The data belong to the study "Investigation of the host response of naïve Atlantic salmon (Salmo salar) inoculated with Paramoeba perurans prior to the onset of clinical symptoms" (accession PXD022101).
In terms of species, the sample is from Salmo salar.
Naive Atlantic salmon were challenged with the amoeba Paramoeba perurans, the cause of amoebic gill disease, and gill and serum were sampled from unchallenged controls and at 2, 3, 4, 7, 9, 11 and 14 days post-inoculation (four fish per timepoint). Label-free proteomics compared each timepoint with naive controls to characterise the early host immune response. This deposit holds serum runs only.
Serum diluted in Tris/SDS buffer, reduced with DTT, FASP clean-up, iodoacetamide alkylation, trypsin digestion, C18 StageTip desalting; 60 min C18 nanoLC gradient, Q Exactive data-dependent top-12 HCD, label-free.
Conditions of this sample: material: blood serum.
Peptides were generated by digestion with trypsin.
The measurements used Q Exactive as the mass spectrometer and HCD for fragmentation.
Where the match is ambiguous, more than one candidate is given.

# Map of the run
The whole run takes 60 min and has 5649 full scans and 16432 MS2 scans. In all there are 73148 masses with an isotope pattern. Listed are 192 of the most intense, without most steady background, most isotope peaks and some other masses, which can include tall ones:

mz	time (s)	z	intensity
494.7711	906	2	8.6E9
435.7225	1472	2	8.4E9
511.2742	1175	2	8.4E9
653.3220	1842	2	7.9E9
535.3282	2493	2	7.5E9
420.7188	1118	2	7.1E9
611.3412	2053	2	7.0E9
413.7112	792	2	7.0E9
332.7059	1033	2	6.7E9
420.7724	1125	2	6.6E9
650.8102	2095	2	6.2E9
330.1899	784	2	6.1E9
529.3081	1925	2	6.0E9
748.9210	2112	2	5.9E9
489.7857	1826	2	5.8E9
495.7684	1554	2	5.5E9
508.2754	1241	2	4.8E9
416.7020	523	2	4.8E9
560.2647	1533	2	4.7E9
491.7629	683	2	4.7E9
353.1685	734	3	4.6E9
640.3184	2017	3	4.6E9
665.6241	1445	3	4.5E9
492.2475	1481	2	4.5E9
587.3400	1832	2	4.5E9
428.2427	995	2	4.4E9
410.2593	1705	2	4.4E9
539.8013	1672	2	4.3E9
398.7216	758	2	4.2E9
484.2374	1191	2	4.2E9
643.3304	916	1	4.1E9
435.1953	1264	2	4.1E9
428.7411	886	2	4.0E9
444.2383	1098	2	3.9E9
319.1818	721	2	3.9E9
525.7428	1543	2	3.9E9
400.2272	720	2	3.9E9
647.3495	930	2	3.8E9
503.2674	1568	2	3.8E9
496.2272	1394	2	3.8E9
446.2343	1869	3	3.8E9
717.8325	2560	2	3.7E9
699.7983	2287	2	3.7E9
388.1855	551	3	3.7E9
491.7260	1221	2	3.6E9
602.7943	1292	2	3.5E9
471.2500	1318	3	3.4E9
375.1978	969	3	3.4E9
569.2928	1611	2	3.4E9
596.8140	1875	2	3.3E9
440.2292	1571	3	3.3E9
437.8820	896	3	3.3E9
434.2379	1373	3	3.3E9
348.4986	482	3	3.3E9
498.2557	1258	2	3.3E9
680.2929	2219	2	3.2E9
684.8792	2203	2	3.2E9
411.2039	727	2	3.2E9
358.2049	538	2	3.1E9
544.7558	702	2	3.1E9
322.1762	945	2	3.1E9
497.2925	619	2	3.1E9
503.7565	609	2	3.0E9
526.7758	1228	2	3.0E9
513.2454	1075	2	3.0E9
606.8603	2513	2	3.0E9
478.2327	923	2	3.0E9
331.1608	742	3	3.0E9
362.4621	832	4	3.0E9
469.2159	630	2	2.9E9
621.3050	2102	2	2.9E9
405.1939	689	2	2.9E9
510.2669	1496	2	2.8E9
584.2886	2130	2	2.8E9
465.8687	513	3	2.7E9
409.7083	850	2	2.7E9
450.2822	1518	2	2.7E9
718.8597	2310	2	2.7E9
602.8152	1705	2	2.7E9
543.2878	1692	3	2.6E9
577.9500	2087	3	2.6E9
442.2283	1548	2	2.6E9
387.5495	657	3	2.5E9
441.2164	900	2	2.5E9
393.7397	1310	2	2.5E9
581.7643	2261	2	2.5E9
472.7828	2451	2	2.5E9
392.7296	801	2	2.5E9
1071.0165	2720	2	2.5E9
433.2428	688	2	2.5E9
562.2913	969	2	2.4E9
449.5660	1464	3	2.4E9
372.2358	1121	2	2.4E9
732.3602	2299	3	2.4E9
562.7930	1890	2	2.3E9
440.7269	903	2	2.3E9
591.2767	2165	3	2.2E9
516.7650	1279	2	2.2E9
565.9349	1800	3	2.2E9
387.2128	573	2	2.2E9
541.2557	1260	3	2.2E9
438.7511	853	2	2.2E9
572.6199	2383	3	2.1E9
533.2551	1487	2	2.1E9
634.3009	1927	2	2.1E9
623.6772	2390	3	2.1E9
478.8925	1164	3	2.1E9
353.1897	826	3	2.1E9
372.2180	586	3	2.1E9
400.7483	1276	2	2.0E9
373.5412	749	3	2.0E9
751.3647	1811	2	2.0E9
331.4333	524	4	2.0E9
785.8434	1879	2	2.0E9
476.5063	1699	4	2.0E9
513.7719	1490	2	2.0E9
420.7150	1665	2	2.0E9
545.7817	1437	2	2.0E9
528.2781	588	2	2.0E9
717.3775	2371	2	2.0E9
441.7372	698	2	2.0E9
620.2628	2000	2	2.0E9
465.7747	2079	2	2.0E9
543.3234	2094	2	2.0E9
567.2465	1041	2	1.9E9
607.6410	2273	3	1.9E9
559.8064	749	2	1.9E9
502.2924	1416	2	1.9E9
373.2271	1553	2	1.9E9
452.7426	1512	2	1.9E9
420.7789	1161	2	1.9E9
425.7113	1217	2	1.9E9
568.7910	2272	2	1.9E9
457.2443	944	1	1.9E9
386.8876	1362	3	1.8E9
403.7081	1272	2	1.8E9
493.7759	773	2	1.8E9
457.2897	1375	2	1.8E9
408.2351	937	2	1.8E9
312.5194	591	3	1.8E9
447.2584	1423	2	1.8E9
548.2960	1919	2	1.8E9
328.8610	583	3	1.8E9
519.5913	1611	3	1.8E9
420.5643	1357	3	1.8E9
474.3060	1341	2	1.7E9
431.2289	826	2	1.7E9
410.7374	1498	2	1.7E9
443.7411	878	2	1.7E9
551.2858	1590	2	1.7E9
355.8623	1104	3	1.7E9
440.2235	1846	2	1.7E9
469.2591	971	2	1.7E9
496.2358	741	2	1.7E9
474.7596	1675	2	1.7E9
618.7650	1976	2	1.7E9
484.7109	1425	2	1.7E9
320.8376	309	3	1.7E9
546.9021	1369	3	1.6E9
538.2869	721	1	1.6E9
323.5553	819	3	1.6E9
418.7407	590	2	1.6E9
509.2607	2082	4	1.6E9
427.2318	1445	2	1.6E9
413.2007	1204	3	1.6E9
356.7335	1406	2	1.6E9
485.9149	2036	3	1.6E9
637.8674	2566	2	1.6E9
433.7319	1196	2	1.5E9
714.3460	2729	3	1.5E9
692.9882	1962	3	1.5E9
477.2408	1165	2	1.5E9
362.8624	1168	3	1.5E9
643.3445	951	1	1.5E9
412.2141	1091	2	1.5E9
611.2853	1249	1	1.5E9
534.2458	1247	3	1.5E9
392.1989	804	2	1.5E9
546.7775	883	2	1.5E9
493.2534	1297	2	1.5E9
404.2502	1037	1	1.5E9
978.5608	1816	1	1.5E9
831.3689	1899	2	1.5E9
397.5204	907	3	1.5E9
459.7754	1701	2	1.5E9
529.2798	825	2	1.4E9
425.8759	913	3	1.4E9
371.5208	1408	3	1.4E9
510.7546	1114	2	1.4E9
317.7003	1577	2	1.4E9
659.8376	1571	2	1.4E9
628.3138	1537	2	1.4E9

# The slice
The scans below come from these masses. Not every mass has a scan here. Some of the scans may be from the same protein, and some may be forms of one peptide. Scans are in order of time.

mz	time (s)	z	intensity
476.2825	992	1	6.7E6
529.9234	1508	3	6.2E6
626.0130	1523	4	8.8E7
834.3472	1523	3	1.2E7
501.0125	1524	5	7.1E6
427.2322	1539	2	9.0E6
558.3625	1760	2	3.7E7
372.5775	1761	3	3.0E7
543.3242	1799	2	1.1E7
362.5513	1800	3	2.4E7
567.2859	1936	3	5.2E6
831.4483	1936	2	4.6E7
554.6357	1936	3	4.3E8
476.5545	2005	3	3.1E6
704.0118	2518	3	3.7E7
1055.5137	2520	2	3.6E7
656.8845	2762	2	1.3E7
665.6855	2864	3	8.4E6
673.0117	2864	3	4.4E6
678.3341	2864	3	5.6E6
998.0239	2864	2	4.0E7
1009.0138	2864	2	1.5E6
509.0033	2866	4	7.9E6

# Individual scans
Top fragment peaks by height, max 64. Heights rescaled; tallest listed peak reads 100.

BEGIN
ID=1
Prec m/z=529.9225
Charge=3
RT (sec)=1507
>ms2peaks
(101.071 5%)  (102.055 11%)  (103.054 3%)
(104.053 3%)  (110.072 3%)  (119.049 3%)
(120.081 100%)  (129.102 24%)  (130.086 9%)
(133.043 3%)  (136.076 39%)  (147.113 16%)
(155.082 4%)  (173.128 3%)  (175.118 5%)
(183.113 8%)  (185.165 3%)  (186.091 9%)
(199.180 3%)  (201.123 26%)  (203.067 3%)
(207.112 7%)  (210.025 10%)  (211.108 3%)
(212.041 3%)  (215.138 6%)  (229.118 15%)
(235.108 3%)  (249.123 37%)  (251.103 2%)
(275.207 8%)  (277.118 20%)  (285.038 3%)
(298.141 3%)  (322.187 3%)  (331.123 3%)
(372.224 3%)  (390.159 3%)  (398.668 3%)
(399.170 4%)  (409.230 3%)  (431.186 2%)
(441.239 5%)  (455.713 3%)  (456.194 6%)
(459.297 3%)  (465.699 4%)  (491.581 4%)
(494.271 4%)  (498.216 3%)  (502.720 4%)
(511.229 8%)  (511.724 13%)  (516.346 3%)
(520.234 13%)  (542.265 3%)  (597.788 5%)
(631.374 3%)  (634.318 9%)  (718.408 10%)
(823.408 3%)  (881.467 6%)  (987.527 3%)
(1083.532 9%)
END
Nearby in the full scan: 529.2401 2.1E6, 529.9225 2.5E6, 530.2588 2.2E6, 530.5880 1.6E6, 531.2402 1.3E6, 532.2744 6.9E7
Suggested sequence: FEVESDYSDQIKK - secure, 99%
Fragment assignments:
101.071  Imm-Q
102.055  Imm-E
120.081  Imm-F
129.102  y1-H2O
130.086  y1-NH3
136.076  Imm-Y
147.113  y1
201.123  int EV-CO
203.067  int SD
211.108  int EV-H2O
229.118  int EV
249.123  a2
251.103  int YS
275.207  y2
277.118  b2
331.123  int SDQ
441.239  y7++
516.346  y4
542.265  y9++
597.788  y10-H2O++
631.374  y5
718.408  y6
881.467  y7
1083.532  y9

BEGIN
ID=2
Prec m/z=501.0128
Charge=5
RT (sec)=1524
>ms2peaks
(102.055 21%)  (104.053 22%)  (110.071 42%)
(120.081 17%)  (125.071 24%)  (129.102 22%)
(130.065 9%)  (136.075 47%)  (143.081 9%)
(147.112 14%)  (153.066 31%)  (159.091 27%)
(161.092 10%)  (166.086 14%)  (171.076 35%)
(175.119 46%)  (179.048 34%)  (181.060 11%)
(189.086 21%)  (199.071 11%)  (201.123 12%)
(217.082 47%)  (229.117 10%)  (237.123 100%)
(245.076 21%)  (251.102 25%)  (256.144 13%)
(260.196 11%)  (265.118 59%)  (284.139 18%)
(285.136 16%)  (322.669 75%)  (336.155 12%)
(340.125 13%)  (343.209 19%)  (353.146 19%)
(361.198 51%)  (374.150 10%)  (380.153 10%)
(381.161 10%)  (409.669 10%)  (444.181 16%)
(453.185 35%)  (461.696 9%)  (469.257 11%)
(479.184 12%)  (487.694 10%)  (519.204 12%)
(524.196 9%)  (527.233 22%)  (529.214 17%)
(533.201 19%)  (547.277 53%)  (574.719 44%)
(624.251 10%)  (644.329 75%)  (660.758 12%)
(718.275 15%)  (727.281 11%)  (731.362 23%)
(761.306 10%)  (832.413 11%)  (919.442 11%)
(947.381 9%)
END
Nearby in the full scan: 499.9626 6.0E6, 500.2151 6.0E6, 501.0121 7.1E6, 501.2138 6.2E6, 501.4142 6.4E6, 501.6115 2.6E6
Suggested sequence: DSHFHHGSC[+57.0215]TATDESTSPWWR - secure, 99%
Fragment assignments:
102.055  Imm-E
110.071  Imm-H
120.081  Imm-F
159.091  Imm-W
161.092  int ST-CO
171.076  int ST-H2O
175.119  y1
189.086  int ST
199.071  int TD-H2O
217.082  int TD
245.076  int DE
256.144  int PW-CO
284.139  int PW
285.136  int HF
322.669  y4++
340.125  b3
361.198  y2
381.161  b6++
409.669  b7++
444.181  b8-H2O++
453.185  b8++
524.196  b9-H2O++
533.201  b9++
547.277  y3
574.719  b10-H2O++
624.251  b5
644.329  y4
660.758  b12-H2O++
718.275  b13-H2O++
727.281  b13++
731.362  y5
761.306  b6
832.413  y6
919.442  y7

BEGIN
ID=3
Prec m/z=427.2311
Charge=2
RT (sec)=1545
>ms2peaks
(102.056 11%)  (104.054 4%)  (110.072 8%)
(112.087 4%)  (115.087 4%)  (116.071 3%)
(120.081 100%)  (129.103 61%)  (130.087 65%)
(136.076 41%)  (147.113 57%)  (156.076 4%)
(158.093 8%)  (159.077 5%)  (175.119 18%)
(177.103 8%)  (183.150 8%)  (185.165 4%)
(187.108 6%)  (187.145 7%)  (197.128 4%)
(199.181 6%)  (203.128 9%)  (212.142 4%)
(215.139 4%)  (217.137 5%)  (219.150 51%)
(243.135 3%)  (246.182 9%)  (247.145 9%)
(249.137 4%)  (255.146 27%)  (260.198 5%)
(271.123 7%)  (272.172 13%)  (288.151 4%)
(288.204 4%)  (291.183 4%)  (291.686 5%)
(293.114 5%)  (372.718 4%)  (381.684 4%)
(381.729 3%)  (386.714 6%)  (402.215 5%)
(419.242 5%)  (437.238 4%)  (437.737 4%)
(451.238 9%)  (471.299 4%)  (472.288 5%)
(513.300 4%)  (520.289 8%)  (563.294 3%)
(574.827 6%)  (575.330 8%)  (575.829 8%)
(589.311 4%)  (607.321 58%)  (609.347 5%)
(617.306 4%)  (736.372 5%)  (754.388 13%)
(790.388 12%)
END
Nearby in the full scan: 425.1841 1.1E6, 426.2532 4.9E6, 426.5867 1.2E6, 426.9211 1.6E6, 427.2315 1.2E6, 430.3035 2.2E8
Suggested sequence: VFSTFPR - secure, 99%
Fragment assignments:
112.087  Imm-R-NH3
120.081  Imm-F
158.093  y1-NH3
175.119  y1
219.150  a2
247.145  b2
255.146  y2-NH3
272.172  y2
402.215  y3-NH3
419.242  y3
520.289  y4
589.311  y5-H2O
607.321  y5
736.372  y6-H2O
754.388  y6

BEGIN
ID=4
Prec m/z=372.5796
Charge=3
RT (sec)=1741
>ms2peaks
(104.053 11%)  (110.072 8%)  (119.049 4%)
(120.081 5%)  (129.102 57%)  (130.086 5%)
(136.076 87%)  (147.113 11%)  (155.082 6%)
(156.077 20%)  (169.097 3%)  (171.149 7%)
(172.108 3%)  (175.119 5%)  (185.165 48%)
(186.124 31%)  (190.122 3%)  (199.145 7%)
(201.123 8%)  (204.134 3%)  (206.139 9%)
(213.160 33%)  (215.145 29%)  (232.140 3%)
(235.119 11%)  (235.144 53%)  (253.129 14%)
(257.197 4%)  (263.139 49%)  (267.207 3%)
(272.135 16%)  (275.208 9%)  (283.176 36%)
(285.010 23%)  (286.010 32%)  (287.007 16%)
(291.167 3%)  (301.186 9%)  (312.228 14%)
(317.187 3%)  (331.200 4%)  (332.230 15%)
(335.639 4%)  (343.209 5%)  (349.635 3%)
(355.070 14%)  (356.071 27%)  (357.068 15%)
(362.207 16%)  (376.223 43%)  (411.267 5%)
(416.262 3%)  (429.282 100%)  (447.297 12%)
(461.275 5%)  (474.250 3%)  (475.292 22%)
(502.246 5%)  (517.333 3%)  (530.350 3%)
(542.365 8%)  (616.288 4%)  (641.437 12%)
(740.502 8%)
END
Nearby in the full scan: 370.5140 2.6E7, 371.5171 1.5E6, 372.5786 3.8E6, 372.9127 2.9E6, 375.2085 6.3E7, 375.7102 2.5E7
Suggested sequence: YVIVVIPGKK - probable, 90%
Fragment assignments:
129.102  y1-H2O
130.086  y1-NH3
136.076  Imm-Y
147.113  y1
155.082  int PG
171.149  int VV-CO
185.165  int VI-CO
186.124  int GK
199.145  int VV
213.160  int VI
215.145  y4++
235.144  a2
257.197  y2-H2O
263.139  b2
275.208  y2
283.176  int PGK
312.228  int VIV
332.230  y3
376.223  b3
429.282  y4
447.297  a4
475.292  b4
542.365  y5
641.437  y6
740.502  y7

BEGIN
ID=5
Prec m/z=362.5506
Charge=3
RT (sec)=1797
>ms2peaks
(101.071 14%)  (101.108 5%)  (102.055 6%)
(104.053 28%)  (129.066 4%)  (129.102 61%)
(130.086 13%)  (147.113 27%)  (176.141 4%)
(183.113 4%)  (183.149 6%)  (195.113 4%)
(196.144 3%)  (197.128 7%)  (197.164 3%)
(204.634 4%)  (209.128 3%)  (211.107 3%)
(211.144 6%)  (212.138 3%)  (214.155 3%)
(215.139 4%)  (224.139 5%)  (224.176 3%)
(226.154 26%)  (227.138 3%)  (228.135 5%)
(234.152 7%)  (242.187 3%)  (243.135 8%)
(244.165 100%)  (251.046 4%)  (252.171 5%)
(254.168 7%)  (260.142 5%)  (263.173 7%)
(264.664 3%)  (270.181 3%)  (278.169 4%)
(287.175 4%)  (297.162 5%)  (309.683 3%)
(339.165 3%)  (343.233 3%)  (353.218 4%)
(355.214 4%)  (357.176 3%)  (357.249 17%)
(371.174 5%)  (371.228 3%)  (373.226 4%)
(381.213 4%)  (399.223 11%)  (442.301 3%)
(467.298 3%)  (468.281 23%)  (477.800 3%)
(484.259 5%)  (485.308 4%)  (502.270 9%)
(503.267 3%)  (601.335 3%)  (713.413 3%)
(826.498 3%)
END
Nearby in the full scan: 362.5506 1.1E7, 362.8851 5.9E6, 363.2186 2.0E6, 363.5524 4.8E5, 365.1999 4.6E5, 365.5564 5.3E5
Suggested sequence: MKLEVQLPK - secure, 99%
Fragment assignments:
101.071  Imm-Q
101.108  Imm-K
102.055  Imm-E
104.053  Imm-M
129.102  y1-H2O
130.086  y1-NH3
147.113  y1
183.149  int LP-CO
211.144  int LP
215.139  int LE-CO
226.154  y2-H2O
227.138  y2-NH3
228.135  int VQ
242.187  int KL
243.135  int LE
244.165  y2
260.142  b2
339.165  int EVQ-H2O
353.218  int KLE-H2O
355.214  b3-H2O
357.176  int EVQ
357.249  y3
371.228  int KLE
373.226  b3
467.298  y4-H2O
468.281  y4-NH3
477.800  y8++
484.259  b4-H2O
485.308  y4
502.270  b4
601.335  b5
713.413  y6
826.498  y7

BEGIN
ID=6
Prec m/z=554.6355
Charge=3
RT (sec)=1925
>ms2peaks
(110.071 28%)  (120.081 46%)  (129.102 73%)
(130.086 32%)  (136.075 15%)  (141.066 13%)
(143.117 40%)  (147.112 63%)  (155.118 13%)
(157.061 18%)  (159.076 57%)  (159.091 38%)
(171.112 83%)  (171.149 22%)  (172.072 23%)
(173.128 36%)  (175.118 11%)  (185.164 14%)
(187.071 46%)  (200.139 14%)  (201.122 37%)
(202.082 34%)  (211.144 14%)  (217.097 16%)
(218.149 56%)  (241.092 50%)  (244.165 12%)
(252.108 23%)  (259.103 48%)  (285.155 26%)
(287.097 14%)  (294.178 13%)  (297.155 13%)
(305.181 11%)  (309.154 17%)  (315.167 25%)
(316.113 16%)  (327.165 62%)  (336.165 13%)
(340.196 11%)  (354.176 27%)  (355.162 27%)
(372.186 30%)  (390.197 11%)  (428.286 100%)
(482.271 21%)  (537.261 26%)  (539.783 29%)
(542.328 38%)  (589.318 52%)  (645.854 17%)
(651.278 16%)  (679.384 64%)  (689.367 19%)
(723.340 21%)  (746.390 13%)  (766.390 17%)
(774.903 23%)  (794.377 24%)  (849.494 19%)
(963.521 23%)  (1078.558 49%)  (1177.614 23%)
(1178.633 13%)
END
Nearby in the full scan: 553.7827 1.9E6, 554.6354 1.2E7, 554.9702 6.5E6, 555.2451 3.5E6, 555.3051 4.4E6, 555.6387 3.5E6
Suggested sequence: IGNSLVDNGIHNPLAK - secure, 99%
Fragment assignments:
110.071  Imm-H
129.102  y1-H2O
130.086  y1-NH3
143.117  a2
147.112  y1
171.112  b2
172.072  int GN
200.139  y2-H2O
201.122  y2-NH3
202.082  int NS
211.144  int PL
218.149  y2
241.092  int GNS-H2O
252.108  int HN
259.103  int GNS
285.155  b3
287.097  int DNG
297.155  int NSL-H2O
315.167  int NSL
340.196  y6++
354.176  b4-H2O
355.162  b4-NH3
372.186  b4
428.286  y4
482.271  y9++
539.783  y10++
542.328  y5
589.318  y11++
645.854  y12++
679.384  y6
689.367  y13++
746.390  y14++
766.390  y15-NH3++
774.903  y15++
849.494  y8
963.521  y9
1078.558  y10
1177.614  y11

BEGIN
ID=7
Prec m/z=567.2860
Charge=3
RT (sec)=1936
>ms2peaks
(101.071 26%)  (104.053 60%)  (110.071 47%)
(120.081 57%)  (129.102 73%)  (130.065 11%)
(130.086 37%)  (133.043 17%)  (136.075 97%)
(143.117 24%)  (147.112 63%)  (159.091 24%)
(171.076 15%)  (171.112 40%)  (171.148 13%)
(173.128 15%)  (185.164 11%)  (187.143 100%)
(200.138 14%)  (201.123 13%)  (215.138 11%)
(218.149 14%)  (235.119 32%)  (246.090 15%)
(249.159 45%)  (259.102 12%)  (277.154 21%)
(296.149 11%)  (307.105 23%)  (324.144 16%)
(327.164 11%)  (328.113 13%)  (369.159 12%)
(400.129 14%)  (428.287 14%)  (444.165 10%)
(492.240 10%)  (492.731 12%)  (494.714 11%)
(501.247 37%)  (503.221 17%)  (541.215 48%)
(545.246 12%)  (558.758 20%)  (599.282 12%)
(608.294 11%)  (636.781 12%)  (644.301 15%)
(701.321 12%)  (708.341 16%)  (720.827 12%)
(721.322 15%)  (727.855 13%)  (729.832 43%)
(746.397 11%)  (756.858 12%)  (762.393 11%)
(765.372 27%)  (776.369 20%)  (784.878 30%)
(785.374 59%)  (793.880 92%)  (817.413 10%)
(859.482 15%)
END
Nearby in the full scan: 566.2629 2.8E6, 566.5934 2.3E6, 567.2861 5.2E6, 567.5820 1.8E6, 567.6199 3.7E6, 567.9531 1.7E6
Relative to scan 6, this peptide measures about 37.95 Da heavier. Shared peaks include that scan's b2, y1, y2 and y4. Moved by the same mass, divided by the ion's charge: that scan's y10++ to 558.758, y11++ to 608.294, y13++ to 708.341, y14++ to 765.372, y15++ to 793.880.
Suggested sequence: IGNSLVDNGIHNPLAK + a calcium ion in place of two protons (+37.947 Da) (site open) - probable, 90%
Fragment assignments:
110.071  Imm-H
129.102  y1-H2O
130.086  y1-NH3
143.117  a2
147.112  y1
171.112  b2
200.138  y2-H2O
201.123  y2-NH3
218.149  y2
259.102  int GNS
428.287  y4
558.758  y10++
599.282  y11-H2O++
608.294  y11++
636.781  b12++
708.341  y13++
756.858  y14-NH3++
765.372  y14++
784.878  y15-H2O++
785.374  y15-NH3++
793.880  y15++

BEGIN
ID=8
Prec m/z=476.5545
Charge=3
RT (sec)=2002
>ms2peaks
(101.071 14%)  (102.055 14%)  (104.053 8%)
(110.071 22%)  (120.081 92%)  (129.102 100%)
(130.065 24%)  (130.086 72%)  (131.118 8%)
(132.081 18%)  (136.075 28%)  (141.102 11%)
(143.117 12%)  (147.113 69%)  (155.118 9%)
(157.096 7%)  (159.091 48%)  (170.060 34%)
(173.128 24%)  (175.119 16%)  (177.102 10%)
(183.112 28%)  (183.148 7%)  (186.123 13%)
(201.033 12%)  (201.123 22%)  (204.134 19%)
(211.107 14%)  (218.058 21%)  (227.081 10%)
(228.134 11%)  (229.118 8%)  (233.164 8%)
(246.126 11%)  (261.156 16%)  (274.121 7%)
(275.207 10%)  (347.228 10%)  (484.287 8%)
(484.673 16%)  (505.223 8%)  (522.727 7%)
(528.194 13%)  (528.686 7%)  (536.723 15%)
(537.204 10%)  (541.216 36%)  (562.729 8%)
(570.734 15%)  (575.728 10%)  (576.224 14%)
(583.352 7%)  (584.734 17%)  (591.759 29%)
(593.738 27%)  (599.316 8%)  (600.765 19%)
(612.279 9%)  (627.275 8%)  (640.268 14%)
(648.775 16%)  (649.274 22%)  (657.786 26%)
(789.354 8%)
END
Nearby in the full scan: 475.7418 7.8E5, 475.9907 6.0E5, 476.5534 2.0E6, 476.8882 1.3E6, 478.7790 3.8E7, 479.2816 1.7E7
Suggested sequence: LNGAEIC[+57.0215]IGDSLK with a calcium ion in place of two protons (+37.947 Da) (unlocalised) - uncertain, 40%; another sequence or form - uncertain, 60%
Fragment assignments:
102.055  Imm-E
129.102  y1-H2O
130.086  y1-NH3
147.113  y1
211.107  b2-NH3
228.134  b2
347.228  y3
591.759  y11-H2O++
600.765  y11++
648.775  y12-H2O++
649.274  y12-NH3++
657.786  y12++

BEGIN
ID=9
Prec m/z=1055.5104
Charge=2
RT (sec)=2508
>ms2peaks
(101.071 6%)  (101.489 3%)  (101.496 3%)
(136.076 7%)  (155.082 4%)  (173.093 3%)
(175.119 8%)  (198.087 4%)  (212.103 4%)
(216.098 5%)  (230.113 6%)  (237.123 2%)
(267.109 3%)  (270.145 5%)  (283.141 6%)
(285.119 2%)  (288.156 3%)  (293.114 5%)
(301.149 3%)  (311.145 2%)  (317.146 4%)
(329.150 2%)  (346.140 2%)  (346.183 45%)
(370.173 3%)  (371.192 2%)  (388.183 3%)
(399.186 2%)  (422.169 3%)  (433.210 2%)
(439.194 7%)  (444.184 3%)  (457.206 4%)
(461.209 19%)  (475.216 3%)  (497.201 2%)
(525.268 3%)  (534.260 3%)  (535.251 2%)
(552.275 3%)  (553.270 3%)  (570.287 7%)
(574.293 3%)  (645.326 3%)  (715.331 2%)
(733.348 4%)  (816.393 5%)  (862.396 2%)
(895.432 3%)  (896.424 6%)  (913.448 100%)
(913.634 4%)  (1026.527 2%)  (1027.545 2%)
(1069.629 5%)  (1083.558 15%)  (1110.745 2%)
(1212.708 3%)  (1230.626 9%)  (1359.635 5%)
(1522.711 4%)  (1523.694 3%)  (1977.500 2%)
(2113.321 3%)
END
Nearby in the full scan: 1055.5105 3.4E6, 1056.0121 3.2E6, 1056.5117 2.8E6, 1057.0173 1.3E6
Suggested sequence: ATQSSLYEFGIPGNAIDGNR - secure, 99%
Fragment assignments:
101.071  Imm-Q
136.076  Imm-Y
155.082  b2-H2O
173.093  b2
175.119  y1
198.087  int QS-H2O
212.103  int TQ-H2O
216.098  int QS
230.113  int TQ
270.145  int SSL-H2O
283.141  b3-H2O
288.156  int SSL
293.114  int YE
301.149  b3
317.146  int TQS
329.150  y3-NH3
346.183  y3
370.173  b4-H2O
388.183  b4
444.184  y4-NH3
457.206  b5-H2O
461.209  y4
475.216  b5
497.201  int YEFG
570.287  b6-H2O
574.293  y5
645.326  y6
733.348  b7-H2O
816.393  y8
862.396  b8-H2O
895.432  y9-H2O
896.424  y9-NH3
913.448  y9
1026.527  y10
1083.558  y11
1230.626  y12
1522.711  y14

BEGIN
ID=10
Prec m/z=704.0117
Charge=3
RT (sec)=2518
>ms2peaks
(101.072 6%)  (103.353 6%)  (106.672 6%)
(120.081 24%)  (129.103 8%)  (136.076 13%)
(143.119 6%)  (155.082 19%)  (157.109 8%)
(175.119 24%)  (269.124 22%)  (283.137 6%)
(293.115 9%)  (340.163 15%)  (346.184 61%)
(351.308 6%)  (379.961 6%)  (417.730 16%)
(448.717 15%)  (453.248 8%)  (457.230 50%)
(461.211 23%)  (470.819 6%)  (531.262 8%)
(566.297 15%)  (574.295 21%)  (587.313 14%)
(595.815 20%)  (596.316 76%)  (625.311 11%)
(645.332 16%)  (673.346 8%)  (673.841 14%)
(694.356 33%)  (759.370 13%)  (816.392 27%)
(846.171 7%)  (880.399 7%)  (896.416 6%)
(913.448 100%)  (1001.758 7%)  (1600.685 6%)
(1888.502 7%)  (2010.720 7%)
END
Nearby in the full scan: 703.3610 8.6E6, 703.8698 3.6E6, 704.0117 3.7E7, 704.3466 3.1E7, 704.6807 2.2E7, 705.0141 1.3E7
The same neutral mass as scan 9, at another charge and at about the same time. Shared peaks include that scan's y1, y3, y4, y5, y6, y8 and y9.
Suggested sequence: ATQSSLYEFGIPGNAIDGNR - probable, 90%
Fragment assignments:
101.072  Imm-Q
120.081  Imm-F
136.076  Imm-Y
155.082  b2-H2O
157.109  y1-H2O
175.119  y1
269.124  int PGN
283.137  b3-H2O
293.115  int YE
340.163  int PGNA
346.184  y3
448.717  y9-NH3++
453.248  int PGNAI
457.230  y9++
461.211  y4
574.295  y5
645.332  y6
759.370  y7
816.392  y8
880.399  b8
896.416  y9-NH3
913.448  y9

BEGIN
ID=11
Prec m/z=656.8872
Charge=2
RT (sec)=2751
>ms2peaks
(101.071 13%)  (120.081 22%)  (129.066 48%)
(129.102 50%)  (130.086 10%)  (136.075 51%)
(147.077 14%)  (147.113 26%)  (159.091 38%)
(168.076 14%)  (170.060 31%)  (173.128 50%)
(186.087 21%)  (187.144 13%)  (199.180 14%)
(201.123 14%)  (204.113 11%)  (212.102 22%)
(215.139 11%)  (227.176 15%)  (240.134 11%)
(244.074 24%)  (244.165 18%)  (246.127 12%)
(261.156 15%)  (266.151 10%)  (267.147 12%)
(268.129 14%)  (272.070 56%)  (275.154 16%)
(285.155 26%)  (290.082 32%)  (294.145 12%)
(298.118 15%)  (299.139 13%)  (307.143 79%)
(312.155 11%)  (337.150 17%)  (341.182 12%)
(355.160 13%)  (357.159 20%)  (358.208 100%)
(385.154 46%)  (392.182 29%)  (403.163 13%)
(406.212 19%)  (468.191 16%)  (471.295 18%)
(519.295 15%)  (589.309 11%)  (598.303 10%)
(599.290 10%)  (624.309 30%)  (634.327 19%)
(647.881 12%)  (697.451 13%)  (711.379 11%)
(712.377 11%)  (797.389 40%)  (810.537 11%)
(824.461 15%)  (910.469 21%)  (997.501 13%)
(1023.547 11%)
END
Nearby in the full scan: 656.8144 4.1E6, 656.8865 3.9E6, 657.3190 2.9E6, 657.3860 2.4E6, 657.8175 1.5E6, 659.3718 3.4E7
Suggested sequence: QGVSMLILLPNK - secure, 99%
Fragment assignments:
101.071  a1
129.102  y1-H2O
130.086  y1-NH3
147.113  y1
168.076  b2-H2O
186.087  b2
261.156  y2
267.147  b3-H2O
268.129  b3-NH3
285.155  b3
341.182  y3-NH3
355.160  b4-NH3
358.208  y3
471.295  y4
598.303  b6-H2O
599.290  b6-NH3
647.881  precursor-H2O++
697.451  y6
711.379  b7-H2O
712.377  b7-NH3
810.537  y7
824.461  b8-H2O
Another precursor seems to contribute: EC[+57.0215]LLYDLVC[+57.0215]K (2+, m/z 656.81): b2 290.082, y2 307.143, b3 403.163, y3 406.212, y4 519.295, y6 797.389, y7 910.469, y8 1023.547

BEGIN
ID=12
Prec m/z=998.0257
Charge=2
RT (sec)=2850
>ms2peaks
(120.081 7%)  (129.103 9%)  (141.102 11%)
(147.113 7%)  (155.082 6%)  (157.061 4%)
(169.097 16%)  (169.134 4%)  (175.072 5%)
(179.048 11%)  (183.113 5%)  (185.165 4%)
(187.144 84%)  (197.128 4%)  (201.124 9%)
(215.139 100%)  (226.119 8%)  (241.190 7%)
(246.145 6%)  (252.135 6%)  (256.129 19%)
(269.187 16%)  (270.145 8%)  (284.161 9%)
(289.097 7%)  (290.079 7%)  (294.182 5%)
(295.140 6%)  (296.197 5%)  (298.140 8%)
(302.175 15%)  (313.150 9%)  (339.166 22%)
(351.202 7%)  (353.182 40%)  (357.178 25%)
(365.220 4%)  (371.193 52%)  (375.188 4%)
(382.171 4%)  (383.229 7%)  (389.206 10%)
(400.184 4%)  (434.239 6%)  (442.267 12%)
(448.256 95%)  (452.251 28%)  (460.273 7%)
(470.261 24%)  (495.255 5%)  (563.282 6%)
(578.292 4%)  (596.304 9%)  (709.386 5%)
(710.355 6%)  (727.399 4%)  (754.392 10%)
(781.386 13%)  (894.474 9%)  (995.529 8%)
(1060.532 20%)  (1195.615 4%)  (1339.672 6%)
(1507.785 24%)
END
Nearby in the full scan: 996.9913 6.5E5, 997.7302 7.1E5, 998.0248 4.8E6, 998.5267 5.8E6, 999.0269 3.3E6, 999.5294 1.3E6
Suggested sequence: TISSVPAGSSLTLAFDPGFK - secure, 99%
Fragment assignments:
120.081  Imm-F
129.103  y1-H2O
141.102  int PA-CO
147.113  y1
155.082  int PG
157.061  int SS-H2O
169.097  int PA
175.072  int SS
183.113  int IS-H2O
187.144  a2
197.128  b2-H2O
201.124  int IS
215.139  b2
226.119  int PAG
284.161  b3-H2O
294.182  y2
302.175  b3
313.150  int PAGS
351.202  y3
371.193  b4-H2O
389.206  b4
400.184  int PAGSS
448.256  y4
470.261  b5-H2O
563.282  y5
710.355  y6
754.392  y15++
781.386  y7
894.474  y8
995.529  y9
1195.615  y11
1339.672  y13
1507.785  y15

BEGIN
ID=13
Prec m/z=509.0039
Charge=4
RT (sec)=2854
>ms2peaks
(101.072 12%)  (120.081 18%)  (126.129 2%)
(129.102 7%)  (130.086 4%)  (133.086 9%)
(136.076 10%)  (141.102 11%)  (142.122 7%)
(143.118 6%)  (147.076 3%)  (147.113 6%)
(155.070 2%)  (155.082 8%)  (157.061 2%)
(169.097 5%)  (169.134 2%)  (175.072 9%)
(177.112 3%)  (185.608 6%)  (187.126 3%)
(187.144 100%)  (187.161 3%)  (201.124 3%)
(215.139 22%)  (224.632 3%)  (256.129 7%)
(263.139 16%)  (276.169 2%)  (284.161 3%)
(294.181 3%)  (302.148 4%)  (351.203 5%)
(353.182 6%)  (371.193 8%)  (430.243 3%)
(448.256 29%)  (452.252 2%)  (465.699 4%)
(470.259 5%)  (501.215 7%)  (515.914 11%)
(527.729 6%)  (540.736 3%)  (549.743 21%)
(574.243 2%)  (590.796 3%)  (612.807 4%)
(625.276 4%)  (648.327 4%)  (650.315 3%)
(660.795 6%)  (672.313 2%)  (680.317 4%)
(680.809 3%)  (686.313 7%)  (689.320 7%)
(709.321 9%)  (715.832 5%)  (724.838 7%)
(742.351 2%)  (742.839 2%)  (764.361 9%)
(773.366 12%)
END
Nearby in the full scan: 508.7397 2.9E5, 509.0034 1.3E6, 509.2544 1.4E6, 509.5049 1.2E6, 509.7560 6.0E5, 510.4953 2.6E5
Suggested sequence: TISSVPAGSSLTLAFDPGFK with a potassium ion in place of a proton (+37.956 Da); the site is not settled - uncertain, 40%; another sequence or form - uncertain, 60%
Fragment assignments:
120.081  Imm-F
129.102  y1-H2O
130.086  y1-NH3
141.102  int PA-CO
147.076  int SS-CO
147.113  y1
155.082  int PG
157.061  int SS-H2O
169.097  int PA
175.072  int SS
187.144  a2
201.124  int IS
215.139  b2
224.632  y4++
276.169  y2-H2O
284.161  b3-H2O
294.181  y2
302.148  int PGF
351.203  y3
371.193  b4-H2O
430.243  y4-H2O
448.256  y4
470.259  b5-H2O
680.317  y13-H2O++
680.809  y13-NH3++
689.320  y13++
764.361  y15-H2O++
773.366  y15++

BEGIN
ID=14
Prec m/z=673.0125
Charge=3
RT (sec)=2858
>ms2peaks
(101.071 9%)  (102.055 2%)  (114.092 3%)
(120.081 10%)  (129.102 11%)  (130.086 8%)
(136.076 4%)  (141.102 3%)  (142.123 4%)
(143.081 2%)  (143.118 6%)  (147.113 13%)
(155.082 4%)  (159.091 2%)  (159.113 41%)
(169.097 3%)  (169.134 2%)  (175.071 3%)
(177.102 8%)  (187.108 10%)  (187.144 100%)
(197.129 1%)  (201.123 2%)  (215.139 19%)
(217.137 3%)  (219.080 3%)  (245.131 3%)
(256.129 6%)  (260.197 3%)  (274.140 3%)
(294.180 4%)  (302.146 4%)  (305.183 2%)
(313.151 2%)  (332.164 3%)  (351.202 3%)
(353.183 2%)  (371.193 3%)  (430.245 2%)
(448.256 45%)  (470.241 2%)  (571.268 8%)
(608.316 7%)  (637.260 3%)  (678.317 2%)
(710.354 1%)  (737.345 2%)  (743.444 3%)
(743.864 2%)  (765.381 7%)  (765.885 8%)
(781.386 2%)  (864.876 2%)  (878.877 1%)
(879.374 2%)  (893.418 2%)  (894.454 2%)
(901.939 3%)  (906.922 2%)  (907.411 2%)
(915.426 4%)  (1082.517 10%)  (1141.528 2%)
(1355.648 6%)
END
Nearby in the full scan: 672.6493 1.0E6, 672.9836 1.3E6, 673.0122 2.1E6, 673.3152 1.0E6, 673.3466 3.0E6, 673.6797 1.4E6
Suggested sequence: none found

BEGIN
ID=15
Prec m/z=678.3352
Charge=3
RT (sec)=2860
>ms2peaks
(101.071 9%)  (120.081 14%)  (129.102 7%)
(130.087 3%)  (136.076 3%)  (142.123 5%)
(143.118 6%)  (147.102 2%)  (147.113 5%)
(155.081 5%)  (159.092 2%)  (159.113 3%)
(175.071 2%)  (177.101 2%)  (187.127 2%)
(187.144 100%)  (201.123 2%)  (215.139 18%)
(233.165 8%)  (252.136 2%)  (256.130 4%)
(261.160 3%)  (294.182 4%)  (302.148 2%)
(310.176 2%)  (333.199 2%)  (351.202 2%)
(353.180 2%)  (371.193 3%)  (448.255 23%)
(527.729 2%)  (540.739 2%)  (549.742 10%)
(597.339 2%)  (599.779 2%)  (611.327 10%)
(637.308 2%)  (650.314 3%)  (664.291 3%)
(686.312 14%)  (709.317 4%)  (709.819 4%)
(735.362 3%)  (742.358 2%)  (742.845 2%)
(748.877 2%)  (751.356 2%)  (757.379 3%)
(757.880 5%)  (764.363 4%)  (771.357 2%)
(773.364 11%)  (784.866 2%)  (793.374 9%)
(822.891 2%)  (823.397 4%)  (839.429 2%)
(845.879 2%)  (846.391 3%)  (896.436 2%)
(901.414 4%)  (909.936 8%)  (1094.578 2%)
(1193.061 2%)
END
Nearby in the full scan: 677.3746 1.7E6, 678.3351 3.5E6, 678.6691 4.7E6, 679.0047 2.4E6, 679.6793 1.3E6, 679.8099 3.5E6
Suggested sequence: TISSVPAGSSLTLAFDPGFK + a calcium ion in place of two protons (+37.947 Da) (site open) - uncertain, 40%; another sequence or form - uncertain, 60%
Fragment assignments:
120.081  Imm-F
129.102  y1-H2O
130.087  y1-NH3
147.113  y1
155.081  int PG
175.071  int SS
187.144  a2
201.123  int IS
215.139  b2
294.182  y2
302.148  int PGF
351.202  y3
371.193  b4-H2O
448.255  y4
764.363  y15-H2O++
773.364  y15++
901.414  y18-NH3++
909.936  y18++

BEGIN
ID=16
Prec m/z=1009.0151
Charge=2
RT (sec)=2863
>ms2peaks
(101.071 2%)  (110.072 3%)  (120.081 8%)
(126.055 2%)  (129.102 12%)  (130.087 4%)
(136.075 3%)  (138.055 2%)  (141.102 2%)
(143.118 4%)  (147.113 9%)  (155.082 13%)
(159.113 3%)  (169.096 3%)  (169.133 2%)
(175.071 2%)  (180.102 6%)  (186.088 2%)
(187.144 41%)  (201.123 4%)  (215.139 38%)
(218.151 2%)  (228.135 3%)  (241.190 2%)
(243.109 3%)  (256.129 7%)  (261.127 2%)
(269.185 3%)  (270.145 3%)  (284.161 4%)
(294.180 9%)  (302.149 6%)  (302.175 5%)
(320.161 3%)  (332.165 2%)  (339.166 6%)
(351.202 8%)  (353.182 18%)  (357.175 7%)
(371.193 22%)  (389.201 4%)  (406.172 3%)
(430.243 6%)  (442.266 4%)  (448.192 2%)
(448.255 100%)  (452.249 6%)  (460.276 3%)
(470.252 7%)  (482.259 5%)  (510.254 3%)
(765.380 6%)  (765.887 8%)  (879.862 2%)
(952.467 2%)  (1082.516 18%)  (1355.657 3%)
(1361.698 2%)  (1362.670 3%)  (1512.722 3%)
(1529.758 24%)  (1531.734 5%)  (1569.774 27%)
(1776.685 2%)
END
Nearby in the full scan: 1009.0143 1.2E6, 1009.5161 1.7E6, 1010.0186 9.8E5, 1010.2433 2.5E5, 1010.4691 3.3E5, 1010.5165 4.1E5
Suggested sequence: TISSVPAGSSLTLAFDPGFK, carrying a sodium ion in place of a proton (+21.982 Da) at an undetermined site - uncertain, 40%; another sequence or form - uncertain, 60%
Fragment assignments:
120.081  Imm-F
129.102  y1-H2O
130.087  y1-NH3
141.102  int PA-CO
147.113  y1
155.082  int PG
169.096  int PA
175.071  int SS
187.144  a2
201.123  int IS
215.139  b2
284.161  b3-H2O
294.180  y2
302.149  int PGF
351.202  y3
371.193  b4-H2O
389.201  b4
430.243  y4-H2O
448.255  y4
765.380  y15++
765.887  y15++ iso1
1512.722  y15-NH3
1529.758  y15
1569.774  b16

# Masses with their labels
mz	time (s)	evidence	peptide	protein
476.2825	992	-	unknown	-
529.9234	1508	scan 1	FEVESDYSDQIKK	a variant or close relative of serpina10b
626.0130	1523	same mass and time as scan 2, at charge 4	DSHFHHGSC[+57.0215]TATDESTSPWWR	Uncharacterized protein isoform X1 (A0A1S3NSH8)
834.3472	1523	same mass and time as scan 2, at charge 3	DSHFHHGSC[+57.0215]TATDESTSPWWR	Uncharacterized protein isoform X1 (A0A1S3NSH8)
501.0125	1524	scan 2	DSHFHHGSC[+57.0215]TATDESTSPWWR	Uncharacterized protein isoform X1 (A0A1S3NSH8)
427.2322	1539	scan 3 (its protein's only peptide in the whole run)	VFSTFPR	Hemogen isoform X1 (A0ABM3F656) (rests on one peptide)
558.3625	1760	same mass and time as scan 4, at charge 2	YVIVVIPGKK	Uncharacterized protein isoform X1 (A0A1S3NSH8)
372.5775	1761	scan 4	YVIVVIPGKK	Uncharacterized protein isoform X1 (A0A1S3NSH8)
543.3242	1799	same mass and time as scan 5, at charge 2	MKLEVQLPK	serpina10b
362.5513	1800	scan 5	MKLEVQLPK	serpina10b
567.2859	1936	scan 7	IGNSLVDNGIHNPLAK with a calcium ion in place of two protons (+37.947 Da); the site is not settled	Uncharacterized protein isoform X1 (A0A1S3NSH8)
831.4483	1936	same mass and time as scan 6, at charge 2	IGNSLVDNGIHNPLAK	Uncharacterized protein isoform X1 (A0A1S3NSH8)
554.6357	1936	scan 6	IGNSLVDNGIHNPLAK	Uncharacterized protein isoform X1 (A0A1S3NSH8)
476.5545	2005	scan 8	LNGAEIC[+57.0215]IGDSLK plus a calcium ion in place of two protons (+37.947 Da), site not determined (only a guess)	Uncharacterized protein isoform X1 (A0A1S3NSH8), if the peptide is right
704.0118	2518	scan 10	ATQSSLYEFGIPGNAIDGNR	Uncharacterized protein isoform X1 (A0A1S3NSH8)
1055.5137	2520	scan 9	ATQSSLYEFGIPGNAIDGNR	Uncharacterized protein isoform X1 (A0A1S3NSH8)
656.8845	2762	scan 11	QGVSMLILLPNK	serpina10b
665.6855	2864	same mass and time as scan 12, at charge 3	TISSVPAGSSLTLAFDPGFK	Uncharacterized protein isoform X1 (A0A1S3NSH8)
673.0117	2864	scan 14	unknown	-
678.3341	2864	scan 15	TISSVPAGSSLTLAFDPGFK, carrying a calcium ion in place of two protons (+37.947 Da) at an undetermined site (only a guess)	Uncharacterized protein isoform X1 (A0A1S3NSH8), if the peptide is right
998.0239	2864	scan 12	TISSVPAGSSLTLAFDPGFK	Uncharacterized protein isoform X1 (A0A1S3NSH8)
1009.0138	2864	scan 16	TISSVPAGSSLTLAFDPGFK with a sodium ion in place of a proton (+21.982 Da); the site is not settled (only a guess)	Uncharacterized protein isoform X1 (A0A1S3NSH8), if the peptide is right
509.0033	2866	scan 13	TISSVPAGSSLTLAFDPGFK + a potassium ion in place of a proton (+37.956 Da) (site open) (only a guess)	Uncharacterized protein isoform X1 (A0A1S3NSH8), if the peptide is right

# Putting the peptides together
- Scans 1, 5 and 11: 3 peptides of Protein Z-dependent protease inhibitor (serpina10b, A0A1S3SPJ9) or of its close relatives.
- Scans 2, 4, 6, 7, 9, 10 and 12: 5 peptides of Uncharacterized protein isoform X1 (LOC106581121, A0A1S3NSH8). These scans cover residues 63-83, 115-150, 189-208 and 298-307 of its 330 residues. Scans 8, 13, 15 and 16 may belong here too.